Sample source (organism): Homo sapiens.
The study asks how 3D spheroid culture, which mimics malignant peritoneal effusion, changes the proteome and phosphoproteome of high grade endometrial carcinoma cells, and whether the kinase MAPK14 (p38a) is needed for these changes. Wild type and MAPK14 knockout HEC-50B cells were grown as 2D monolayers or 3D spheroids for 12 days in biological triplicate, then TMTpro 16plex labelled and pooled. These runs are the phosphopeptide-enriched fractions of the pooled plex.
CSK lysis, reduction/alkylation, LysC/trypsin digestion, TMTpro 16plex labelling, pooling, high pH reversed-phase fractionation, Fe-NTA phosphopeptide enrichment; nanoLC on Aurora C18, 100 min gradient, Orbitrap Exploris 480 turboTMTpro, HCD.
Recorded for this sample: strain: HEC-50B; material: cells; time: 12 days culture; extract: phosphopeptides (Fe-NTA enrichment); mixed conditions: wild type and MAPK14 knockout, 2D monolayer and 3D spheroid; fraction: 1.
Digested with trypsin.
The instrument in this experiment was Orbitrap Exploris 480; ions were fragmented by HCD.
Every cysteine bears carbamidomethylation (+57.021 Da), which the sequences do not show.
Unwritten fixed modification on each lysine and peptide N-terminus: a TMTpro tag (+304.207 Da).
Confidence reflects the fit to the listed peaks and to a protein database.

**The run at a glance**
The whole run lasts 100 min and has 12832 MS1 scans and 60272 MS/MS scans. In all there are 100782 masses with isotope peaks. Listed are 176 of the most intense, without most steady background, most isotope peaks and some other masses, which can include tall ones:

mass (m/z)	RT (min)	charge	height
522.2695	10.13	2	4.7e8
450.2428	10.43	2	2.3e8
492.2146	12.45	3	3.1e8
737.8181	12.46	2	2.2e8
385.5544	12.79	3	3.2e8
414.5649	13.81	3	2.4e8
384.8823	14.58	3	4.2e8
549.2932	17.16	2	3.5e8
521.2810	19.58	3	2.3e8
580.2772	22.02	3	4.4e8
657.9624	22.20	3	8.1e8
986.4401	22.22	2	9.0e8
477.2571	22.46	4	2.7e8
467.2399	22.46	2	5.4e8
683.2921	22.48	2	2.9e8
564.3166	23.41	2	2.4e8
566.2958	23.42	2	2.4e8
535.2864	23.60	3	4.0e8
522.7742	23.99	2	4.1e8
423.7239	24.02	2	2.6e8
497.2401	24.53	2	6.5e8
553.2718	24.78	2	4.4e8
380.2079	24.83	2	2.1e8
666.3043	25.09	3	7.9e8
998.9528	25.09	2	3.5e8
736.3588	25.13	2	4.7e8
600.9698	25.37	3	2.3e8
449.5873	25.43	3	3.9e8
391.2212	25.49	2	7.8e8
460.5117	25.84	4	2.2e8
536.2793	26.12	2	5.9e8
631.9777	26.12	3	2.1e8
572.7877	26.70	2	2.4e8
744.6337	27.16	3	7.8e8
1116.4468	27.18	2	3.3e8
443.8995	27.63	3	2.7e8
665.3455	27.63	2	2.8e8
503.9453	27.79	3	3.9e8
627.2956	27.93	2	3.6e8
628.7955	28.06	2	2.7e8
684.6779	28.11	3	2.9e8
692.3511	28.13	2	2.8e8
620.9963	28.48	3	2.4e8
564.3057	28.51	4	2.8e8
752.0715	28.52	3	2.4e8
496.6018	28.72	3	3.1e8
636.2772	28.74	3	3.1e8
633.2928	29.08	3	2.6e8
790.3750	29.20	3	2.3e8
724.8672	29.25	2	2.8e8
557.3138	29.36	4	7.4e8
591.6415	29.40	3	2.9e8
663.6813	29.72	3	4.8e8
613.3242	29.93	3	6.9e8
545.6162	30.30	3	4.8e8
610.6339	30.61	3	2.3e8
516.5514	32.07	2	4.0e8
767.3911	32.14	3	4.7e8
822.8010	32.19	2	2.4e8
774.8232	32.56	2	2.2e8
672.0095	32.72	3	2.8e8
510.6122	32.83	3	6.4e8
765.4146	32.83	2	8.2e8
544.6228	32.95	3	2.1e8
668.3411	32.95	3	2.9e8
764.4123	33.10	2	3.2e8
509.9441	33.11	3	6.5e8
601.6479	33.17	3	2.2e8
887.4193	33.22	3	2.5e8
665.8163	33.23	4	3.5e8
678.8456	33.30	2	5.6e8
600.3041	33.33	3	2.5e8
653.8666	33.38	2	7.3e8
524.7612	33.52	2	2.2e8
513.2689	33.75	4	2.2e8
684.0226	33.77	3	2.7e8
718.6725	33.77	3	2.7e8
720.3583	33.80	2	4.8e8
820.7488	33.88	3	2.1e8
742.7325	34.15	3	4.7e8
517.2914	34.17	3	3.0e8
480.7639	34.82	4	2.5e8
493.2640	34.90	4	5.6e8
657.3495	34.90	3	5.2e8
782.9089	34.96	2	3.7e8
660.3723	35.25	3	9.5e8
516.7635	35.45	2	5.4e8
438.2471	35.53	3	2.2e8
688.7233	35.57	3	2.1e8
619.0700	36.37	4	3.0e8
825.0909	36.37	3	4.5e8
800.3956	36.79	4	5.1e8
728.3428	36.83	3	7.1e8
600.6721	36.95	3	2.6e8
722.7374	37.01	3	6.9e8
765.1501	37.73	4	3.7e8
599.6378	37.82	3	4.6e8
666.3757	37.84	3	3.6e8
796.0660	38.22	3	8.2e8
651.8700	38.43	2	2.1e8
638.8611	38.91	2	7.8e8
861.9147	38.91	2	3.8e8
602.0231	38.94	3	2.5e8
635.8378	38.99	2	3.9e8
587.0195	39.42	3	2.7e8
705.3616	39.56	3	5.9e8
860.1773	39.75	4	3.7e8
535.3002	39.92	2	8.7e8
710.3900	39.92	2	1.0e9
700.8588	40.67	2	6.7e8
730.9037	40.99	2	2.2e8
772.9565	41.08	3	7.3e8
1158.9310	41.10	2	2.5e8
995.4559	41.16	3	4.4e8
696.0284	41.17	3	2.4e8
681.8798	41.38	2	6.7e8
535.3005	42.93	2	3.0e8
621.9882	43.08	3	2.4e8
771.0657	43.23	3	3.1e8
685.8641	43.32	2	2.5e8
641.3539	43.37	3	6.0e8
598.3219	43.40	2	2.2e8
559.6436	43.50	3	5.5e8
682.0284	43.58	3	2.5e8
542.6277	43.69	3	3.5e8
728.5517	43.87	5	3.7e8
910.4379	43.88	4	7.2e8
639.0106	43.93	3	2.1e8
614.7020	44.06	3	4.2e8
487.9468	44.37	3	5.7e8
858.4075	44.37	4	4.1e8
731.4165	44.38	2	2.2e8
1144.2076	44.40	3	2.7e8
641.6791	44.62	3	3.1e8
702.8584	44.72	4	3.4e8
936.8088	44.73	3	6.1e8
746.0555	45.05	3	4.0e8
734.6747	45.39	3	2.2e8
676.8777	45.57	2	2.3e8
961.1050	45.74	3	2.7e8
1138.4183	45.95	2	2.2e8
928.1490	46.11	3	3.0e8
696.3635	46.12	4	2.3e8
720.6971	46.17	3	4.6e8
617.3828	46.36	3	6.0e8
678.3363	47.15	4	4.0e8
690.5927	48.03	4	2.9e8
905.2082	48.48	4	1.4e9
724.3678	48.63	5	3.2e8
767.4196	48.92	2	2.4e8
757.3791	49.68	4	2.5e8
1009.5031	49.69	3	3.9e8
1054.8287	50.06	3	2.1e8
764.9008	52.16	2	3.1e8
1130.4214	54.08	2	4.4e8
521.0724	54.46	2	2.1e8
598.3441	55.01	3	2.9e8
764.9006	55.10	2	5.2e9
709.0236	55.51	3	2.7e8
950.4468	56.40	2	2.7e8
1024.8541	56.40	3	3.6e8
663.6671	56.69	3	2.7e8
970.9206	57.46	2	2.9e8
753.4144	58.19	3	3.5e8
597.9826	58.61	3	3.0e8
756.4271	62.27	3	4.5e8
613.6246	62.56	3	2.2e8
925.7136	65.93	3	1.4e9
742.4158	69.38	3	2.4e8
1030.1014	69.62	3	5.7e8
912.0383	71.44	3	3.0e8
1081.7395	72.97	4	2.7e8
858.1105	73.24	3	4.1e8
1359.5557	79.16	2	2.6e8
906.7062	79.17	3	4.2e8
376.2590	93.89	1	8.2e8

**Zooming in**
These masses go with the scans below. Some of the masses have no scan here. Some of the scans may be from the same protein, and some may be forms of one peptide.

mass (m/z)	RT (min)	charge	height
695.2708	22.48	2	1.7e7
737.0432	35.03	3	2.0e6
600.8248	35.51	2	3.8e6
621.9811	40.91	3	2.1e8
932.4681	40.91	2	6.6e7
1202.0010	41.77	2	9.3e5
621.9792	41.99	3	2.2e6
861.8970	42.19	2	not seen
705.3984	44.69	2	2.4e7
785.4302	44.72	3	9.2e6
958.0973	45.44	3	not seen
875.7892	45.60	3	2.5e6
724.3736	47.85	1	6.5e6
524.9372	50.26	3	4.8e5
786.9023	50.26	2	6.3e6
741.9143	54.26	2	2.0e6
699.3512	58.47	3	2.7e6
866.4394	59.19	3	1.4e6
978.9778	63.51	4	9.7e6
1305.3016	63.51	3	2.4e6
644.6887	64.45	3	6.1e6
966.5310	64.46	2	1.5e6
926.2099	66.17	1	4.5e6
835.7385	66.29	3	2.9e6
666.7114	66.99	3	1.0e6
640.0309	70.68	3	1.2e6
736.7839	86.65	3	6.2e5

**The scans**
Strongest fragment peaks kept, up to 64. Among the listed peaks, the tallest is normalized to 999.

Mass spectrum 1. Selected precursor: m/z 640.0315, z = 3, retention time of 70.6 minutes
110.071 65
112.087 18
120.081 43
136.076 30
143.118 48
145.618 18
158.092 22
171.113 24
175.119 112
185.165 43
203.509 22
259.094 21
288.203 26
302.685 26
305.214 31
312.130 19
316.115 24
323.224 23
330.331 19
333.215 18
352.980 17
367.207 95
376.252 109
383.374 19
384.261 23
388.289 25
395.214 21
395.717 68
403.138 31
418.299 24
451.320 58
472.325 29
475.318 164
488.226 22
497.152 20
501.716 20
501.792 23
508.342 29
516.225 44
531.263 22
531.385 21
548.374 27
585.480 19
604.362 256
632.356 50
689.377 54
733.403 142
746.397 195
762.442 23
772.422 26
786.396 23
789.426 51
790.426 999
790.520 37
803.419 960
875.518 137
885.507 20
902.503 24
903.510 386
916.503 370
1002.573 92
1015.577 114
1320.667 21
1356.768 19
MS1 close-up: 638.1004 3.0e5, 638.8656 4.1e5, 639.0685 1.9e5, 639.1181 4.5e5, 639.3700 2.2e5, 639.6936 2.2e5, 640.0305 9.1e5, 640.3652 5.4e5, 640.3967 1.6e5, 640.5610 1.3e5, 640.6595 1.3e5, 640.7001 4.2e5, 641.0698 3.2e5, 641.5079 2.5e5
Annotation:
175.119,y1 +R
288.203,y2 +L
472.325,y4 +AL
632.356,y5 +C
689.377,y6 +G
746.397,y7 +G
803.419,y8 +G
916.503,y9 +L
1015.577,y10 +V
376.252,b1 +A
475.318,b2 +V
604.362,b3 +E
733.403,b4 +E
790.426,b5 +G
903.510,b6 +I
1002.573,b7 +V
158.092,y1-NH3
384.261,y3-NH3
786.396,y8-NH3
772.422,b5-H2O
885.507,b6-H2O
875.518,a6
143.118,int(GI-CO)
171.113,int(GI)
259.094,int(EE)
316.115,int(EEG)
112.087,Imm-R-NH3
305.214,tag ion
ID: AVEEGIVLGGGCALLR
Probability correct: 0.99
Source protein: 60 kDa heat shock protein, mitochondrial (HSPD1, P10809)

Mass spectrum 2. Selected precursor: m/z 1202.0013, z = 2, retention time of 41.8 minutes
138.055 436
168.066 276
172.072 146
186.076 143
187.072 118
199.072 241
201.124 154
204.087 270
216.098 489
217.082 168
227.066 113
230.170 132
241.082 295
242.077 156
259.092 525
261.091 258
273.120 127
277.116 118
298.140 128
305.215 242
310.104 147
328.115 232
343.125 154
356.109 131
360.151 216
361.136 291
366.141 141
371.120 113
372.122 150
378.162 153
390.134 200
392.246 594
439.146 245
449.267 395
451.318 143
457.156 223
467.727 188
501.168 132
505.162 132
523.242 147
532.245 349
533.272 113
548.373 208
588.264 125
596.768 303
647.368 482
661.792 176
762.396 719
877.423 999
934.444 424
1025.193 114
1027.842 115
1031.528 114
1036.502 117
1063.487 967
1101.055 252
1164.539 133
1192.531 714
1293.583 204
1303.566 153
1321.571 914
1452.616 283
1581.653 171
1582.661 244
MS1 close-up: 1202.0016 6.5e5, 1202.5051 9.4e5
Annotation:
277.116,y3 +NGS
378.162,y4 +T
392.246,b1 +S
449.267,b2 +G
647.368,b4 +PT
762.396,b5 +D
877.423,b6 +D
934.444,b7 +G
1063.487,b8 +E
1192.531,b9 +E
1321.571,b10 +E
1452.616,b11 +M
1581.653,b12 +E
360.151,y4-H2O
361.136,y4-NH3
1303.566,b10-H2O
1164.539,a9
1293.583,a10
172.072,int(NG)
187.072,int(GE)
199.072,int(TD-H2O)
201.124,int(TV)
216.098,int(TN)
217.082,int(TD)
241.082,int(EE-H2O)
259.092,int(EE)
261.091,int(EM)
273.120,int(TNG)
372.122,int(EEM-H2O)
390.134,int(EEM)
505.162,int(MEED)
305.215,tag ion
1582.661,b12 M+1
ID: SGPTDDGEEEMEEDTVTNGS
Probability correct: 0.99
Source protein: U2 small nuclear ribonucleoprotein A' (SNRPA1, P09661)

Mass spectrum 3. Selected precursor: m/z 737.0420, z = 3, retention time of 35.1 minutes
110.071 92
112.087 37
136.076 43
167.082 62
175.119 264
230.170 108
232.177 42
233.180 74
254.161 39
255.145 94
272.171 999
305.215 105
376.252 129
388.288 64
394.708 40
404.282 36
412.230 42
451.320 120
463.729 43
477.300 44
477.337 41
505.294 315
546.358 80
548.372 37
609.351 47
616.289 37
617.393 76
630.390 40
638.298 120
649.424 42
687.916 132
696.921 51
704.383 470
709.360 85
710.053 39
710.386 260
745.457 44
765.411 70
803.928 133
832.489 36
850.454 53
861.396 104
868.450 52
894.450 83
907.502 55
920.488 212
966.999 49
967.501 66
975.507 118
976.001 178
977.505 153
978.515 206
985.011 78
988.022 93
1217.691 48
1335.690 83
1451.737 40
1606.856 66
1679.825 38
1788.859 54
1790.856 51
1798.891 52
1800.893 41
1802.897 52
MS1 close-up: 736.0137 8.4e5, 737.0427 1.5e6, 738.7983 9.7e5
Annotation:
175.119,y1 +R
272.171,y2 +P
376.252,b1 +A
505.294,b2 +E
765.411,b4 +PY
894.450,b5 +E
850.454,b10^2+
254.161,y2-H2O
255.145,y2-NH3
412.230,y4-H3PO4
1217.691,y9-H3PO4
609.351,y9-H3PO4^2+
1606.856,y12-H3PO4
803.928,y12-H3PO4^2+
868.450,y13-H3PO4^2+
920.488,b12-H3PO4^2+
477.300,a2
704.383,prec-H3PO4^3+
112.087,Imm-R-NH3
136.076,Imm-Y
305.215,tag ion
ID: AEPYETSQGKGT(ph)PR
Probability correct: 0.98
Source protein: Serine/threonine-protein kinase tousled-like 2 (TLK2, Q86UE8)

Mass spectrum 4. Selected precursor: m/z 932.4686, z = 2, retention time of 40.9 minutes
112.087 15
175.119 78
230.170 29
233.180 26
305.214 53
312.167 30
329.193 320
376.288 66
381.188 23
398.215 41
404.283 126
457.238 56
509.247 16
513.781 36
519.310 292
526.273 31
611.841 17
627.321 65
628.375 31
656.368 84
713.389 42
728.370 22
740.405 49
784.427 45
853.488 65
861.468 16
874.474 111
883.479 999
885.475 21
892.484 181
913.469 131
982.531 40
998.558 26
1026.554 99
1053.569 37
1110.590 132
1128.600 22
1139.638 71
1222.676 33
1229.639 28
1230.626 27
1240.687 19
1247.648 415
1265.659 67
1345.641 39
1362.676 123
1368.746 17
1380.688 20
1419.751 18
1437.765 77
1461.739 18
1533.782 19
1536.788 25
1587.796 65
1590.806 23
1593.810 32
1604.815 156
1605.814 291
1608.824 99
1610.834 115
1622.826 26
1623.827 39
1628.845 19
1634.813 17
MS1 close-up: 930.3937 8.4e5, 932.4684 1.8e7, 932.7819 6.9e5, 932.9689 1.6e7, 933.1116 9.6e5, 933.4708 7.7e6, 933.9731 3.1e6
Annotation:
175.119,y1 +R
329.193,y3 +PG
404.283,b1 +V
519.310,b2 +D
656.368,b3 +H
713.389,b4 +G
784.427,b5 +A
913.469,b6 +E
1026.554,b7 +I
513.781,b7^2+
1139.638,b8 +I
1240.687,b9 +T
1368.746,b10 +Q
312.167,y3-NH3
398.215,y4-H3PO4
526.273,y5-H3PO4
627.321,y6-H3PO4
740.405,y7-H3PO4
853.488,y8-H3PO4
982.531,y9-H3PO4
1053.569,y10-H3PO4
1110.590,y11-H3PO4
1247.648,y12-H3PO4
1362.676,y13-H3PO4
1222.676,b9-H2O
611.841,b9-H2O^2+
1437.765,b11-H3PO4
376.288,a1
628.375,a3
885.475,a6
998.558,a7
883.479,prec-H3PO4^2+
112.087,Imm-R-NH3
305.214,tag ion
ID: VDHGAEIITQS(ph)PGR
Probability correct: 0.99
Source protein: Microtubule-associated protein 2 (MAP2, P11137)

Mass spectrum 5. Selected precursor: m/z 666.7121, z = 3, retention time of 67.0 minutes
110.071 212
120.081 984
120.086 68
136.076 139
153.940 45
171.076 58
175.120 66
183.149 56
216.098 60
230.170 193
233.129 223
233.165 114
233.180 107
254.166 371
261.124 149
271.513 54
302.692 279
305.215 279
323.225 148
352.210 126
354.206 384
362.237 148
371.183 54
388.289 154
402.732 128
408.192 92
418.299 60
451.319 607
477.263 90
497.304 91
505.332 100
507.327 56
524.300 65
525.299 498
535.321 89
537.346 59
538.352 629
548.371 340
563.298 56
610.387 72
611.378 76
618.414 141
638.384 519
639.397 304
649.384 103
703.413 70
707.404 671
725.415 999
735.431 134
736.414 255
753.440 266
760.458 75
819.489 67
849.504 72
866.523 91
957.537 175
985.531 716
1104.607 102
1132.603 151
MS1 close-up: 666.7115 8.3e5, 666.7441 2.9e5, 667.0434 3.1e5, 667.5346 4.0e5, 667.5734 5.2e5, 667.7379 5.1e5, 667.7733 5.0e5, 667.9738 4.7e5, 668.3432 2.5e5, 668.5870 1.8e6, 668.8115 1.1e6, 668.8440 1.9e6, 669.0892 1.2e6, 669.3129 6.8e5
Annotation:
451.319,y1 +K
538.352,y2 +S
639.397,y3 +T
753.440,y4 +N
866.523,y5 +I
362.237,b1 +G
525.299,b2 +Y
638.384,b3 +I
725.415,b4 +S
985.531,b6 +PY
1132.603,b7 +F
735.431,y4-H2O
736.414,y4-NH3
849.504,y5-NH3
707.404,b4-H2O
497.304,a2
610.387,a3
957.537,a6
1104.607,a7
216.098,int(NT)
233.129,int(PY-CO)
261.124,int(PY)
408.192,int(PYF)
120.081,Imm-F
136.076,Imm-Y
305.215,tag ion
ID: GYISPYFINTSK
Probability correct: 0.99
Source protein: 60 kDa heat shock protein, mitochondrial (HSPD1, P10809)

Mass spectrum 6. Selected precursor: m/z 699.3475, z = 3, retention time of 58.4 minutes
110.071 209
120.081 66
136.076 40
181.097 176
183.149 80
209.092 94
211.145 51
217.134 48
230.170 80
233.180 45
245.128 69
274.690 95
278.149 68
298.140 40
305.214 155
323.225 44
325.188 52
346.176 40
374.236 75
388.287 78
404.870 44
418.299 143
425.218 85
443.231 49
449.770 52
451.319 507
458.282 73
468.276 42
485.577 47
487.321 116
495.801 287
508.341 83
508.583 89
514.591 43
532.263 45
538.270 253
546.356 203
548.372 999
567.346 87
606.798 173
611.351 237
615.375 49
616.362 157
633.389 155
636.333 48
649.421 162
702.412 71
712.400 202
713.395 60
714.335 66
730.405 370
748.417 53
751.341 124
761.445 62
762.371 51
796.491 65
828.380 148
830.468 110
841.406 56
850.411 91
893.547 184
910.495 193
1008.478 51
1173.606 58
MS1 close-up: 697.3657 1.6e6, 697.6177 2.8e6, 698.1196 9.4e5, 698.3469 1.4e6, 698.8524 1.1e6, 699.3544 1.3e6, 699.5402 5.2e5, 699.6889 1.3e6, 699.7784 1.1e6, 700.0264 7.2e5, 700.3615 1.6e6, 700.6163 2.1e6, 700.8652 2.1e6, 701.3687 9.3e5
Annotation:
451.319,y1 +K
548.372,y2 +P
274.690,y2^2+
649.421,y3 +T
796.491,y4 +F
893.547,y5 +P
495.801,y6^2+ +P
714.335,b3 +S(ph)LE
828.380,b4 +N
487.321,b2-H3PO4
616.362,b3-H3PO4
730.405,b4-H3PO4
1008.478,b6-H3PO4
217.134,int(PF-CO)
245.128,int(PF)
346.176,int(PFT)
443.231,int(PPFT)
120.081,Imm-F
305.214,tag ion
ID: S(ph)LENPT(ph)PPFTPK
Probability correct: 0.99
Source protein: Rho guanine nucleotide exchange factor 11 (ARHGEF11, O15085)

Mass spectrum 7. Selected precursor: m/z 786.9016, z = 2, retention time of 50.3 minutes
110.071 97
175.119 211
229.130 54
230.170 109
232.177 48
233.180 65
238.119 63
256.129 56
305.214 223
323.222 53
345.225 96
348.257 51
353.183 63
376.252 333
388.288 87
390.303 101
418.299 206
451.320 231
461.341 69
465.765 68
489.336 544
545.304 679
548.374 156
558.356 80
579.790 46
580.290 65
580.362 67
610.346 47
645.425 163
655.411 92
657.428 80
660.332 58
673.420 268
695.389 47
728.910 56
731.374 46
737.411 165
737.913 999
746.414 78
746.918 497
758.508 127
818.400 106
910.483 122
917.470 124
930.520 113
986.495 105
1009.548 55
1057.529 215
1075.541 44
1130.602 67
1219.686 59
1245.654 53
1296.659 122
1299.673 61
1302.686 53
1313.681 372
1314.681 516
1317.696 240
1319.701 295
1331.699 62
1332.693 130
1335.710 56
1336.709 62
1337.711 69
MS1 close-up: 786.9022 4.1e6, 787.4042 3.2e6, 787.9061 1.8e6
Annotation:
175.119,y1 +R
345.225,y3 +VA
545.304,y5 +AE
660.332,y6 +D
731.374,y7 +A
818.400,y8 +S
917.470,y9 +V
418.299,b1 +L
489.336,b2 +A
229.130,y2-NH3
986.495,y10-H3PO4
1057.529,y11-H3PO4
558.356,b3-H3PO4
657.428,b4-H3PO4
930.520,b7-H3PO4
1130.602,b9-H3PO4
390.303,a1
461.341,a2
737.913,prec-H3PO4^2+
305.214,tag ion
ID: LAS(ph)VSADAEVAR
Probability correct: 0.99
Source protein: Microtubule-associated protein 2 (MAP2, P11137)

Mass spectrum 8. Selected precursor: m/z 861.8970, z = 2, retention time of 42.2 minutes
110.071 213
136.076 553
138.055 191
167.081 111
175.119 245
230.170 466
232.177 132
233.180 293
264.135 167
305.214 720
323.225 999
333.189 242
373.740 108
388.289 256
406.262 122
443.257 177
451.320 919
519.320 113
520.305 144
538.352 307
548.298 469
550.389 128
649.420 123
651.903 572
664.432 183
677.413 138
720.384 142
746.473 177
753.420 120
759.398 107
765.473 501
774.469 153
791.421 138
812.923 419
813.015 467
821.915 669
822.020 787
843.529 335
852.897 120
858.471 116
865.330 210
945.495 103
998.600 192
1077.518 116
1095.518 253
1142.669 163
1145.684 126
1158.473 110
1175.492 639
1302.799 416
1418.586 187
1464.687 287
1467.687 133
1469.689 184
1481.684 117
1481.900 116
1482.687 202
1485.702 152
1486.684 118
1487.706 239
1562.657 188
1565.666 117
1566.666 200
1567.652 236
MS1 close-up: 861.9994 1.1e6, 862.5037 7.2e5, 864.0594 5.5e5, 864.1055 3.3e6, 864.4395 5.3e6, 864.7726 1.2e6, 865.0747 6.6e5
Annotation: nothing assigned
ID: unassigned

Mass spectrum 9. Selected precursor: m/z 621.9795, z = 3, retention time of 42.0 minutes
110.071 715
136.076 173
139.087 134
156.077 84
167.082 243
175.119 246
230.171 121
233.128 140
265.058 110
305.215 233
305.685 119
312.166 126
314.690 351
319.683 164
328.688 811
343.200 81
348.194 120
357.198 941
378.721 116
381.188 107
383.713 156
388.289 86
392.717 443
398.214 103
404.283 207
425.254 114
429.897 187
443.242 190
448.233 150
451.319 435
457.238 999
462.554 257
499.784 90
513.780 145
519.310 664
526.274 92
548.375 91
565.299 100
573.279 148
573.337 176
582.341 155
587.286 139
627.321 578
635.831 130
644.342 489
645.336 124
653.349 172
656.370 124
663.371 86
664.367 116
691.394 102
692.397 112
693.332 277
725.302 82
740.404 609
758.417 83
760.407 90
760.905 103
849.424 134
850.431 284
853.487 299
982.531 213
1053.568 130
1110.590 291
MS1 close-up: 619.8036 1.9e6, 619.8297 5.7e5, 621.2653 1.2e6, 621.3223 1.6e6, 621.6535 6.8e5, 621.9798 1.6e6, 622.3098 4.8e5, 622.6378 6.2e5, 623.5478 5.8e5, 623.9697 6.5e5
The same neutral mass as scan 4, in a different charge state. Shared peaks include scan 4's b1, b2, b3, b7^2+ and y1.
Annotation:
175.119,y1 +R
725.302,y6
404.283,b1 +V
519.310,b2 +D
656.370,b3 +H
328.688,b3^2+
357.198,b4^2+ +G
392.717,b5^2+ +A
457.238,b6^2+ +E
513.780,b7^2+ +I
312.166,y3-NH3
398.214,y4-H3PO4
526.274,y5-H3PO4
627.321,y6-H3PO4
740.404,y7-H3PO4
853.487,y8-H3PO4
982.531,y9-H3PO4
1053.568,y10-H3PO4
1110.590,y11-H3PO4
319.683,b3-H2O^2+
348.194,b4-H2O^2+
383.713,b5-H2O^2+
448.233,b6-H2O^2+
265.058,int(S(ph)P)
343.200,int(ITQ)
110.071,Imm-H
305.215,tag ion
ID: VDHGAEIITQS(ph)PGR
Probability correct: 0.98
Source protein: Microtubule-associated protein 2 (MAP2, P11137)

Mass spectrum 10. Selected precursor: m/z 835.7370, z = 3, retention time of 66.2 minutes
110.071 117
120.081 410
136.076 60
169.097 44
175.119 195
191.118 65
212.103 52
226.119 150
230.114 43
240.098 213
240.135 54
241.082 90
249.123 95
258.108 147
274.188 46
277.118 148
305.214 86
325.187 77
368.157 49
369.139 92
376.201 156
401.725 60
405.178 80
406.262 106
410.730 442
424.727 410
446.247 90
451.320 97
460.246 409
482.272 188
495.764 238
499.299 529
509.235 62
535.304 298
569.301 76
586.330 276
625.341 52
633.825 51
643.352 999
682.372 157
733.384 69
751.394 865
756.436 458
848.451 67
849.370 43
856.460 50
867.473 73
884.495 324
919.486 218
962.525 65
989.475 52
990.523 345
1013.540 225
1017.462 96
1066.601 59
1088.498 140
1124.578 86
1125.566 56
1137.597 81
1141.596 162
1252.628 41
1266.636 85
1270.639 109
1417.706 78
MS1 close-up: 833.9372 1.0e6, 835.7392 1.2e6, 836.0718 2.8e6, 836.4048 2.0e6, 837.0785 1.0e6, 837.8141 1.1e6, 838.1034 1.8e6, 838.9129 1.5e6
Annotation:
175.119,y1 +R
274.188,y2 +V
499.299,y4 +PQ
586.330,y5 +S
643.352,y6 +G
756.436,y7 +L
884.495,y8 +Q
1013.540,y9 +E
1141.596,y10 +Q
1270.639,y11 +E
1417.706,y12 +F
406.262,b1 +T
535.304,b2 +E
682.372,b3 +F
849.370,b4 +S(ph)
1017.462,b6 +PA
1088.498,b7 +A
482.272,y4-NH3
569.301,y5-NH3
625.341,y6-H2O
867.473,y8-NH3
1124.578,y10-NH3
1252.628,y11-H2O
751.394,b4-H3PO4
848.451,b5-H3PO4
919.486,b6-H3PO4
990.523,b7-H3PO4
1137.597,b8-H3PO4
1266.636,b9-H3PO4
169.097,int(PA)
226.119,int(PQ)
230.114,int(EQ-CO)
240.098,int(EQ-H2O)
240.135,int(PAA)
249.123,int(EF-CO)
258.108,int(EQ)
277.118,int(EF)
325.187,int(PQV)
405.178,int(FEQ)
120.081,Imm-F
305.214,tag ion
ID: TEFS(ph)PAAFEQEQLGSPQVR
Probability correct: 0.99
Source protein: Mastermind-like protein 1 (MAML1, Q92585)

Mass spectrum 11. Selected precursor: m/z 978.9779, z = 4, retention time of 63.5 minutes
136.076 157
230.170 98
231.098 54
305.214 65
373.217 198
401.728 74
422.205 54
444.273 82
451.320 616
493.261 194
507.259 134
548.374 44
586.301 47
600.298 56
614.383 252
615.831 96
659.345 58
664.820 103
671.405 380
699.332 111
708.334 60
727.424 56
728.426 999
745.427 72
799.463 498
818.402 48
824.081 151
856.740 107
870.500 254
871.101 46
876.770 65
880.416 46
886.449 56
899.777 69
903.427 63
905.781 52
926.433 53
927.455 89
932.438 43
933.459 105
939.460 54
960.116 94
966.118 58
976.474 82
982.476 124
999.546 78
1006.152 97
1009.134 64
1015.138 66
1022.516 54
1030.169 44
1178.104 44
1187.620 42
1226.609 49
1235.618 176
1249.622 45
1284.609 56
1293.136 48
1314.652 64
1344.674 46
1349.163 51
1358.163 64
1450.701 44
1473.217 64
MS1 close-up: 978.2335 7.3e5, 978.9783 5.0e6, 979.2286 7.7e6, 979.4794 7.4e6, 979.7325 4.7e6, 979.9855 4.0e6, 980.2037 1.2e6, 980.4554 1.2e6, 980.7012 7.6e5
Annotation:
451.320,y1 +K
614.383,y2 +Y
671.405,y3 +G
728.426,y4 +G
799.463,y5 +A
870.500,y6 +A
999.546,y7 +E
1187.620,y9 +ST
1022.516,y17^2+
1249.622,y21^2+
1293.136,y22^2+ +S
1450.701,y24^2+ +WE
422.205,b4^2+
507.259,b6^2+ +GI
600.298,b7^2+ +W
664.820,b8^2+ +E
708.334,b9^2+ +S
818.402,b18^3+
1284.609,b19^2+ +D
856.740,b19^3+
880.416,b20^3+ +A
1015.138,b24^3+
745.427,b4-H3PO4
373.217,b4-H3PO4^2+
401.728,b5-H3PO4^2+
615.831,b8-H3PO4^2+
659.345,b9-H3PO4^2+
699.332,b9-H2O^2+
886.449,b13-H3PO4^2+
926.433,b13-H2O^2+
1178.104,b18-H3PO4^2+
1235.618,b19-H3PO4^2+
1314.652,b21-H3PO4^2+
1358.163,b22-H3PO4^2+
1473.217,b24-H3PO4^2+
231.098,int(TE)
136.076,Imm-Y
305.214,tag ion
ID: TRNS(ph)GIWESPELDRNLAEDASSTEAAGGYK
Probability correct: 0.60
Not ruled out: T(ph)RNSGIWESPELDRNLAEDASSTEAAGGYK, 0.35
The fragments leave the site open.
Source protein: Rho guanine nucleotide exchange factor 11 (ARHGEF11, O15085)

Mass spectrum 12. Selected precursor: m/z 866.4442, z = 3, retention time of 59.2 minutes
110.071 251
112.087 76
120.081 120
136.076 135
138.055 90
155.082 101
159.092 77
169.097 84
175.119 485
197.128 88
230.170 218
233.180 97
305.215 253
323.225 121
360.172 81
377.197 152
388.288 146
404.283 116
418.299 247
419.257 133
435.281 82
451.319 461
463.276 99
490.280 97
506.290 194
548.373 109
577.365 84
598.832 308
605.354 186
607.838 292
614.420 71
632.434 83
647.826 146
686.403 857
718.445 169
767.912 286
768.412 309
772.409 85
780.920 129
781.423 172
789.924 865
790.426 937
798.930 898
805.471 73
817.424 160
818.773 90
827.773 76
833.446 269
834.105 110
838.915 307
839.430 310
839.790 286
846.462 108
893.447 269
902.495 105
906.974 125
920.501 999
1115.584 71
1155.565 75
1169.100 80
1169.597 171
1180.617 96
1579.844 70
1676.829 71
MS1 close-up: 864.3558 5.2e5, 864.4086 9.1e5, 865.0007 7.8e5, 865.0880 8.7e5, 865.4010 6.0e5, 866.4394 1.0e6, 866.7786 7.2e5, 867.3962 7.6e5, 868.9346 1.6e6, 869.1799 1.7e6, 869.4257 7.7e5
Annotation:
175.119,y1 +R
377.197,y3 +MA
490.280,y4 +I
686.403,y6 +PV
647.826,y11^2+
1676.829,y15
838.915,y15^2+
419.257,b1 +N
506.290,b2 +S
605.354,b3 +V
718.445,b4 +L
805.471,b5 +S
920.501,b6 +D
360.172,y3-NH3
598.832,y11-H3PO4^2+
789.924,y15-H3PO4^2+
902.495,b6-H2O
906.974,b15-H3PO4^2+
577.365,a3
833.446,prec-H3PO4^3+
155.082,int(PG)
197.128,int(PV)
112.087,Imm-R-NH3
305.215,tag ion
790.426,y15-H3PO4^2+ M+1
ID: NSVLSDPGLDSPRTS(ph)PVIMAR isolated at M+1
Probability correct: 0.65
Not ruled out: NSVLSDPGLDS(ph)PRTSPVIMAR isolated at M+1, 0.30
The fragments leave the site open.
Source protein: Rho guanine nucleotide exchange factor 11 (ARHGEF11, O15085)

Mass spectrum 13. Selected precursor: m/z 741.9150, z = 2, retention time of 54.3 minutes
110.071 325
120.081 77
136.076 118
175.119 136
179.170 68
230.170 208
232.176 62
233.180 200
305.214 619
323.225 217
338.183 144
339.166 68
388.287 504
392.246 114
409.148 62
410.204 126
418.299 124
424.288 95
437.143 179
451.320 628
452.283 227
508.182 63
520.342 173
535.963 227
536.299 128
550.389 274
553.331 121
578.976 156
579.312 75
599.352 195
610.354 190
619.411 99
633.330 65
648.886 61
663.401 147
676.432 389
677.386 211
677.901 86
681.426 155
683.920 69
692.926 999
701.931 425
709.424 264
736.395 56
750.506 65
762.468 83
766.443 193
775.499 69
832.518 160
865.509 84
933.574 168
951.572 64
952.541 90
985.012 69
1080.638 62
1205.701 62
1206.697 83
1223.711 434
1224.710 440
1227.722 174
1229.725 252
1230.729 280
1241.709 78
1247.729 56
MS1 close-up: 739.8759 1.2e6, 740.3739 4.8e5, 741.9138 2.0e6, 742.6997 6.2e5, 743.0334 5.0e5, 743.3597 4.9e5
Annotation:
451.320,y1 +K
452.283,b1 +F
553.331,b2 +T
610.354,b3 +G
709.424,b4 +V
766.443,b5 +G
865.509,b6 +V
520.342,y2-H3PO4
619.411,y3-H3PO4
676.432,y4-H3PO4
775.499,y5-H3PO4
832.518,y6-H3PO4
933.574,y7-H3PO4
424.288,a1
681.426,a4
692.926,prec-H3PO4^2+
120.081,Imm-F
305.214,tag ion
ID: FTGVGVS(ph)K
Probability correct: 0.99
Source protein: Serine/threonine-protein kinase tousled-like 2 (TLK2, Q86UE8)

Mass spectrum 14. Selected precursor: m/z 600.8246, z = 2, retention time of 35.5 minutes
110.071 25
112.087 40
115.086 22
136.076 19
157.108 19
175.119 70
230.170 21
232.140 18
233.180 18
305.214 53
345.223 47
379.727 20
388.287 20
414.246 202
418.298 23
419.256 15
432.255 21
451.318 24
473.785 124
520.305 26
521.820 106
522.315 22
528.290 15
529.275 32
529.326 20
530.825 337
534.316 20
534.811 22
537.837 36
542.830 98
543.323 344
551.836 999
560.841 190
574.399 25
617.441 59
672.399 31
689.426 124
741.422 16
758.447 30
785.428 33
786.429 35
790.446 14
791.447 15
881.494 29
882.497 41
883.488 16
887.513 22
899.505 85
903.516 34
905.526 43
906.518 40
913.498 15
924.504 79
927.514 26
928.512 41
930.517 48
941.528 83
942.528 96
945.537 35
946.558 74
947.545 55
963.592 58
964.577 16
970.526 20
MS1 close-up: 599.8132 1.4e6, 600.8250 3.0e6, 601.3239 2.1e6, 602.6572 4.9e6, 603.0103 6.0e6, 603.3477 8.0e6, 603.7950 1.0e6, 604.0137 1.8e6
Annotation:
175.119,y1 +R
232.140,y2 +G
345.223,y3 +L
418.298,b1 +L
574.399,b2 +R
689.426,b3 +D
157.108,y1-H2O
414.246,y4-H3PO4
529.275,y5-H3PO4
672.399,b3-NH3
758.447,b4-H3PO4
379.727,b4-H3PO4^2+
551.836,prec-H3PO4^2+
112.087,Imm-R-NH3
305.214,tag ion
ID: LRDS(ph)LGR
Probability correct: 0.99
Source protein: Complex I assembly factor ACAD9, mitochondrial (ACAD9, Q9H845)

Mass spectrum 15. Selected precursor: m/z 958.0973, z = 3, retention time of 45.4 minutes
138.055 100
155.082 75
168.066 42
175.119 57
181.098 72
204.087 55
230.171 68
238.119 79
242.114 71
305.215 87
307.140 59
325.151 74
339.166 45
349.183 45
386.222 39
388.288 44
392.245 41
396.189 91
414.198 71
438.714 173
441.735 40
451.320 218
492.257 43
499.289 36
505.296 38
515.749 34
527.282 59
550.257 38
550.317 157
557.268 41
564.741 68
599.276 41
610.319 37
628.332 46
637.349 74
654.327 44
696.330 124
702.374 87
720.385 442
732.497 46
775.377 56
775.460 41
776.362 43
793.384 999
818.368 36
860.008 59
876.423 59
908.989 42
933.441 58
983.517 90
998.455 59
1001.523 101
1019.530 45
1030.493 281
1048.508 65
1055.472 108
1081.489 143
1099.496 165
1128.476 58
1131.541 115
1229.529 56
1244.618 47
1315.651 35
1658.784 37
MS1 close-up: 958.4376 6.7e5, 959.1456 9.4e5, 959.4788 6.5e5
Annotation:
175.119,y1 +R
349.183,y3 +SS
599.276,y5 +SY
696.330,y6 +P
793.384,y7 +P
1128.476,y10 +PGT(ph)
564.741,y10^2+
1229.529,y11 +T
392.245,b1 +S
550.317,b3 +GT
637.349,b4 +S
818.368,b5 +T(ph)
775.377,y7-H2O
776.362,y7-NH3
876.423,y8-H3PO4
438.714,y8-H3PO4^2+
933.441,y9-H3PO4
1030.493,y10-H3PO4
515.749,y10-H3PO4^2+
1131.541,y11-H3PO4
1244.618,y12-H3PO4
1315.651,y13-H3PO4
720.385,b5-H3PO4
998.455,b7-H2O
1019.530,b8-H3PO4
1099.496,b8-H2O
155.082,int(PG)
242.114,int(PGS)
414.198,int(PGSTA)
527.282,int(PGSTAI)
305.215,tag ion
ID: SGTST(ph)PTTPGSTAITPGT(ph)PPSYSSR
Probability correct: 0.85
Source protein: Microtubule-associated protein 2 (MAP2, P11137)

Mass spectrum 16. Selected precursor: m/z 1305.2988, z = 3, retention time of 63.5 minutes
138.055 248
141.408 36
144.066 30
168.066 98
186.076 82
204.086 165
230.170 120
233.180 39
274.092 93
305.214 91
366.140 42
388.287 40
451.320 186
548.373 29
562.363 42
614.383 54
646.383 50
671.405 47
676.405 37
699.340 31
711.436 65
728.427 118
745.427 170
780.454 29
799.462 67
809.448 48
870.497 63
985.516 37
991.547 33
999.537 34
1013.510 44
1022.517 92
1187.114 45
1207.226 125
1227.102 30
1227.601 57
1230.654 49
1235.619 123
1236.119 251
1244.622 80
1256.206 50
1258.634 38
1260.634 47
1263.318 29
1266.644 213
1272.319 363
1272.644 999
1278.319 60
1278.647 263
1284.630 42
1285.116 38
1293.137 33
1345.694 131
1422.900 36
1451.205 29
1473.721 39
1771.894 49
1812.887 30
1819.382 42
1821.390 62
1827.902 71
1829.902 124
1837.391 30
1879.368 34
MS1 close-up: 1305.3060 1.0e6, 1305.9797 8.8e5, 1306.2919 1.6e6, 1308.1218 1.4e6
Annotation:
451.320,y1 +K
614.383,y2 +Y
671.405,y3 +G
728.427,y4 +G
799.462,y5 +A
870.497,y6 +A
999.537,y7 +E
1345.694,y11
1022.517,y17^2+
1293.137,y22^2+
562.363,b2 +TR
676.405,b3 +N
1013.510,b6 +S(ph)GI
1227.102,b18^2+
745.427,b4-H3PO4
1230.654,b8-H3PO4
1771.894,b13-H3PO4
1235.619,b19-H3PO4^2+
985.516,a6
1272.319,prec-H3PO4^3+
305.214,tag ion
1227.601,b18^2+ M+1
1236.119,b19-H3PO4^2+ M+1
1272.644,prec-H3PO4^3+ M+1
ID: TRNS(ph)GIWESPELDRNLAEDASSTEAAGGYK isolated at M+1
Probability correct: 0.95
Source protein: Rho guanine nucleotide exchange factor 11 (ARHGEF11, O15085)

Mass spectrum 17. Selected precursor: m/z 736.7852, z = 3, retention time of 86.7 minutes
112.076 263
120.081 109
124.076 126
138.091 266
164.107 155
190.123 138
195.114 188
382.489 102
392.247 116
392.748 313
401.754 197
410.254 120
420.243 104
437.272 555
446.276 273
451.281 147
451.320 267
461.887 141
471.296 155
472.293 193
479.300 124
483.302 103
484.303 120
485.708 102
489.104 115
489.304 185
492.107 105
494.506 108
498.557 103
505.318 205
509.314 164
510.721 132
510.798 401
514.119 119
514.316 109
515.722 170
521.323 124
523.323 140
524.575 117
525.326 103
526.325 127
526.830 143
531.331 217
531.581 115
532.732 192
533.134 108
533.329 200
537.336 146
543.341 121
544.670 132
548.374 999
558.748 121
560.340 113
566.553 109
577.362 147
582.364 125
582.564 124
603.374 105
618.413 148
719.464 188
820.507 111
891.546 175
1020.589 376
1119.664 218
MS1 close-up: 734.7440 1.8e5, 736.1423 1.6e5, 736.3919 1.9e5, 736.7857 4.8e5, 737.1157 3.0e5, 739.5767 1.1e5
Annotation:
451.320,y1 +K
548.374,y2 +P
446.276,y5^2+ +TEI
392.247,b1 +S
618.413,b3 +LL
719.464,b4 +T
820.507,b5 +T
891.546,b6 +A
1020.589,b7 +E
1119.664,b8 +V
437.272,y5-H2O^2+
ID: SLLTTAEVVVTEIPK
Probability correct: 0.99
Source protein: 60 kDa heat shock protein, mitochondrial (HSPD1, P10809)

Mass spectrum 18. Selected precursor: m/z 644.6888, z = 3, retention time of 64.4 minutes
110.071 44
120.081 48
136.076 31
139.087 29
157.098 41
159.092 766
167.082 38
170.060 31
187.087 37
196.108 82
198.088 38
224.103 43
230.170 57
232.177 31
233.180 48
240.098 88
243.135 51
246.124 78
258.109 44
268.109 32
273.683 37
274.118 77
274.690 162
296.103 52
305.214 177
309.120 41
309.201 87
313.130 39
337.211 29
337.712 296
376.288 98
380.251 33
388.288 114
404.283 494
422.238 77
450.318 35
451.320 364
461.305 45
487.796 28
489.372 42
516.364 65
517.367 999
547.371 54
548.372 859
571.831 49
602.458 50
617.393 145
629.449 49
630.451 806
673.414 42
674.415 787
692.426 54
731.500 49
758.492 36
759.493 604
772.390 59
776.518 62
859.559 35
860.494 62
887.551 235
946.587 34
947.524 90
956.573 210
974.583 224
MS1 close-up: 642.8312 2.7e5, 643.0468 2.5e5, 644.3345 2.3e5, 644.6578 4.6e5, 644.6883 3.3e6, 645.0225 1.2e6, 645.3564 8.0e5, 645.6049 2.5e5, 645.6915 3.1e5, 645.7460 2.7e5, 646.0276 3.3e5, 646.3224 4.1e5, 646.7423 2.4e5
Annotation:
451.320,y1 +K
548.372,y2 +P
274.690,y2^2+
772.390,y4 +GS(ph)
404.283,b1 +V
517.367,b2 +I
630.451,b3 +I
759.493,b4 +E
887.551,b5 +Q
974.583,b6 +S
617.393,y3-H3PO4
309.201,y3-H3PO4^2+
674.415,y4-H3PO4
337.712,y4-H3PO4^2+
860.494,y5-H3PO4
947.524,y6-H3PO4
956.573,b6-H2O
376.288,a1
489.372,a2
602.458,a3
731.500,a4
859.559,a5
946.587,a6
240.098,int(EQ-H2O)
243.135,int(IE)
246.124,int(SW-CO)
258.109,int(EQ)
274.118,int(SW)
159.092,Imm-W
305.214,tag ion
ID: VIIEQSWGS(ph)PK
Probability correct: 0.99
Source protein: 60 kDa heat shock protein, mitochondrial (HSPD1, P10809)

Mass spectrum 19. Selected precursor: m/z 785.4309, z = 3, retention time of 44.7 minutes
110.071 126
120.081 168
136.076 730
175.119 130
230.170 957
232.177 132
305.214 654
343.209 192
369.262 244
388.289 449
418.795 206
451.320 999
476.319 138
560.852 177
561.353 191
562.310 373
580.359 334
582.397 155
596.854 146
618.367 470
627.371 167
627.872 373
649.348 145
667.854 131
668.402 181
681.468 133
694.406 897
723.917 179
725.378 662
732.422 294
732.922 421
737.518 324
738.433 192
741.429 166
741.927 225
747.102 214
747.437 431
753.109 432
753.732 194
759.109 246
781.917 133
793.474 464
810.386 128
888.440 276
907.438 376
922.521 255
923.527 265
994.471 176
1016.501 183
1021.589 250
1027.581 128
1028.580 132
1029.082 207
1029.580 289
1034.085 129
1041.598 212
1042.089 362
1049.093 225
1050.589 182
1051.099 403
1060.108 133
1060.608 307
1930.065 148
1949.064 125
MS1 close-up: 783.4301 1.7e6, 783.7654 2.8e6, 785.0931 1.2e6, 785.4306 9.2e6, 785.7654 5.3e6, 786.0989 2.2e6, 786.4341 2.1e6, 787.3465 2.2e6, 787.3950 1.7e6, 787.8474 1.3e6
Annotation:
451.320,y1 +K
580.359,y2 +E
694.406,y3 +N
793.474,y4 +V
922.521,y5 +E
1021.589,y6 +V
737.518,b1 +K
369.262,b1^2+
418.795,b2^2+ +V
560.852,b6-H3PO4^2+
618.367,b7-H3PO4^2+
732.422,b9-H3PO4^2+
305.214,tag ion
561.353,b6-H3PO4^2+ M+1
732.922,b9-H3PO4^2+ M+1
923.527,y5 M+1
ID: KVGGTS(ph)DVEVNEK
Probability correct: 0.75
Not ruled out: KVGGT(ph)SDVEVNEK, 0.20
The fragments leave the site open.
Source protein: 60 kDa heat shock protein, mitochondrial (HSPD1, P10809)

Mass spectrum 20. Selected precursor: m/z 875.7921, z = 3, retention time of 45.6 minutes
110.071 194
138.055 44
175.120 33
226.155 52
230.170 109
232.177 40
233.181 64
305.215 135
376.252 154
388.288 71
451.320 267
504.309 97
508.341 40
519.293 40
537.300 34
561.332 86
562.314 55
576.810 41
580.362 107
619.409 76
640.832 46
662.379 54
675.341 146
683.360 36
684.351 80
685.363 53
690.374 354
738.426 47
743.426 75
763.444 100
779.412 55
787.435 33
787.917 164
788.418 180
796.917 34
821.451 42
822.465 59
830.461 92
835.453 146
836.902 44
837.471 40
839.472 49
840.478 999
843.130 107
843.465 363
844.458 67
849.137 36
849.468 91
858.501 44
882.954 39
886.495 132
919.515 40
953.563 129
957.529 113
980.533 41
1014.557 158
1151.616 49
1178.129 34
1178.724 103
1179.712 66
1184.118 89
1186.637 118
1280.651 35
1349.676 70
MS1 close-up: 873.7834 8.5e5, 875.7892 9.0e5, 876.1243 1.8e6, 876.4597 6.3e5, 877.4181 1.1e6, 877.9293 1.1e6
Annotation:
451.320,y1 +K
580.362,y2 +E
840.478,y4 +IM(ox)
953.563,y5 +L
562.314,b2 +QE
787.435,b4 +PQ
844.458,b5 +G
822.465,y4-H2O
882.954,y12-NH3^2+
305.215,tag ion
ID: QEPQGQEIQSENLIM(ox)EK
Probability correct: 0.85
Source protein: Angiomotin (AMOT, Q4VCS5)

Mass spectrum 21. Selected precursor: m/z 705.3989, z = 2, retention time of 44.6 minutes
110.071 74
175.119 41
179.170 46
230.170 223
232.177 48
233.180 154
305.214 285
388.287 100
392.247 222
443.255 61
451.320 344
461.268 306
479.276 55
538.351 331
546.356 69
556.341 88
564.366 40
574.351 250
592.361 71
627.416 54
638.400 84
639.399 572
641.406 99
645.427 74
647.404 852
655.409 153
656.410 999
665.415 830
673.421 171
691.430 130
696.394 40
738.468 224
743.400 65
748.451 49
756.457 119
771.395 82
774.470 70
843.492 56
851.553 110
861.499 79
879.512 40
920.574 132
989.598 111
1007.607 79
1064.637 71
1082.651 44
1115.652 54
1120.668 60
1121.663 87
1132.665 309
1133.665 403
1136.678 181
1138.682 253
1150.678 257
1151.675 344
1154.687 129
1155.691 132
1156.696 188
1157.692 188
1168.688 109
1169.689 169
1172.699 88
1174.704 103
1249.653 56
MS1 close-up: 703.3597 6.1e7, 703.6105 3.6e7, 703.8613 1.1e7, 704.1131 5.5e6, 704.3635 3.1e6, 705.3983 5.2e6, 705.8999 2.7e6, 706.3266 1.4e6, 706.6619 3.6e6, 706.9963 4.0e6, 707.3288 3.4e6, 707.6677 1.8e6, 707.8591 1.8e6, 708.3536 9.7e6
Annotation:
451.320,y1 +K
538.351,y2 +S
639.399,y3 +T
738.468,y4 +V
851.553,y5 +L
392.247,b1 +S
771.395,b4 +S(ph)LV
920.574,y6-H3PO4
461.268,b2-H3PO4
574.351,b3-H3PO4
673.421,b4-H3PO4
774.470,b5-H3PO4
861.499,b6-H3PO4
743.400,a4
656.410,prec-H3PO4^2+
696.394,prec-H2O^2+
305.214,tag ion
ID: SS(ph)LVTSK
Probability correct: 0.99
Source protein: Alpha-endosulfine (ENSA, O43768)

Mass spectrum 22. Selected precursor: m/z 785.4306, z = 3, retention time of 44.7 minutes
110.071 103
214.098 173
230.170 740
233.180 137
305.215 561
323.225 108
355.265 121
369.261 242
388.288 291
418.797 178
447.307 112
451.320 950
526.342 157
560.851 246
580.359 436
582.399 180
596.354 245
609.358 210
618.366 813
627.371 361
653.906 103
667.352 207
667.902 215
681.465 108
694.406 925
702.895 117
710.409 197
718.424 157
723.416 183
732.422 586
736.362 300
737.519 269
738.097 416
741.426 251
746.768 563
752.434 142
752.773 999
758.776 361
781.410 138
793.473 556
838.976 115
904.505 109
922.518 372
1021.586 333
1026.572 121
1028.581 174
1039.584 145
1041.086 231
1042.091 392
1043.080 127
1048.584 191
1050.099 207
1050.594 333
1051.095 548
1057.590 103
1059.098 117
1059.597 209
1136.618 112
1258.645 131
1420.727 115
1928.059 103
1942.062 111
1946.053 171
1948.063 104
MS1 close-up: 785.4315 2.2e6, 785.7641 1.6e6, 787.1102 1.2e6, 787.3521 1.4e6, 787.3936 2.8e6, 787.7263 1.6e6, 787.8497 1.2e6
Annotation:
451.320,y1 +K
580.359,y2 +E
694.406,y3 +N
793.473,y4 +V
922.518,y5 +E
1021.586,y6 +V
1136.618,y7 +D
737.519,b1 +K
369.261,b1^2+
418.797,b2^2+ +V
447.307,b3^2+ +G
526.342,b5^2+ +GT
667.352,b7^2+ +S(ph)D
781.410,b9^2+ +VE
904.505,y5-H2O
1420.727,y11-H3PO4
560.851,b6-H3PO4^2+
618.366,b7-H3PO4^2+
667.902,b8-H3PO4^2+
732.422,b9-H3PO4^2+
838.976,b11-H3PO4^2+
752.773,prec-H3PO4^3+
305.215,tag ion
ID: KVGGTS(ph)DVEVNEK
Probability correct: 0.98
Source protein: 60 kDa heat shock protein, mitochondrial (HSPD1, P10809)

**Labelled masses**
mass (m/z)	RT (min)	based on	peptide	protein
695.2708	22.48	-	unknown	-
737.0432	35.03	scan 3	AEPYETSQGKGT(ph)PR	TLK2
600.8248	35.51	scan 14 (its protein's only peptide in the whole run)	LRDS(ph)LGR	ACAD9 (rests on one peptide)
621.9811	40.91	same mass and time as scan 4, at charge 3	VDHGAEIITQS(ph)PGR	MAP2
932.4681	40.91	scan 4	VDHGAEIITQS(ph)PGR	MAP2
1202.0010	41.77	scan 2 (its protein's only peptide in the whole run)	SGPTDDGEEEMEEDTVTNGS	SNRPA1 (rests on one peptide)
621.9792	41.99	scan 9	VDHGAEIITQS(ph)PGR	MAP2
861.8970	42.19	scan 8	unknown	-
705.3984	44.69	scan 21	SS(ph)LVTSK	ENSA
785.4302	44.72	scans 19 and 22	KVGGTS(ph)DVEVNEK	HSPD1
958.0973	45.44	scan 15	SGTST(ph)PTTPGSTAITPGT(ph)PPSYSSR	MAP2
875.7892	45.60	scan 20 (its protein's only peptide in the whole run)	QEPQGQEIQSENLIM(ox)EK	AMOT (rests on one peptide)
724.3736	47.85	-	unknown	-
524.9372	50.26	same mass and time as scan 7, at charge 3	LAS(ph)VSADAEVAR	MAP2
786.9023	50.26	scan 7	LAS(ph)VSADAEVAR	MAP2
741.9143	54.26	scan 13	FTGVGVS(ph)K	TLK2
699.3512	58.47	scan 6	S(ph)LENPT(ph)PPFTPK	ARHGEF11
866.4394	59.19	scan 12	NSVLSDPGLDSPRTS(ph)PVIMAR isolated at M+1 (site uncertain)	ARHGEF11
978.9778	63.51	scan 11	TRNS(ph)GIWESPELDRNLAEDASSTEAAGGYK (site uncertain)	ARHGEF11
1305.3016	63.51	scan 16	TRNS(ph)GIWESPELDRNLAEDASSTEAAGGYK isolated at M+1	ARHGEF11
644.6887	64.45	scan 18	VIIEQSWGS(ph)PK	HSPD1
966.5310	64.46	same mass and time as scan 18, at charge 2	VIIEQSWGS(ph)PK	HSPD1
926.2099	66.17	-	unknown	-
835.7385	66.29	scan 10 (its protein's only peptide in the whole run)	TEFS(ph)PAAFEQEQLGSPQVR	MAML1 (rests on one peptide)
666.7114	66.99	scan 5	GYISPYFINTSK	HSPD1
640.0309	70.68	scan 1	AVEEGIVLGGGCALLR	HSPD1
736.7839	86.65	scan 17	SLLTTAEVVVTEIPK	HSPD1

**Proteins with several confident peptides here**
- Scans 1, 5, 17, 18, 19 and 22: 5 peptides of 60 kDa heat shock protein, mitochondrial (HSPD1, P10809). These scans cover residues 62-72, 222-233, 405-417, 431-446 and 537-551 of its 573 residues.
- Scans 3 and 13: 2 peptides of Serine/threonine-protein kinase tousled-like 2 (TLK2, Q86UE8). These scans cover residues 20-27 and 67-80 of its 772 residues.
- Scans 4, 7, 9 and 15: 3 peptides of Microtubule-associated protein 2 (MAP2, P11137). These scans cover residues 819-830, 1588-1612 and 1772-1785 of its 1827 residues.
- Scans 6, 11, 12 and 16: 3 peptides of Rho guanine nucleotide exchange factor 11 (ARHGEF11, O15085). These scans cover residues 241-261, 663-674 and 1292-1321 of its 1522 residues.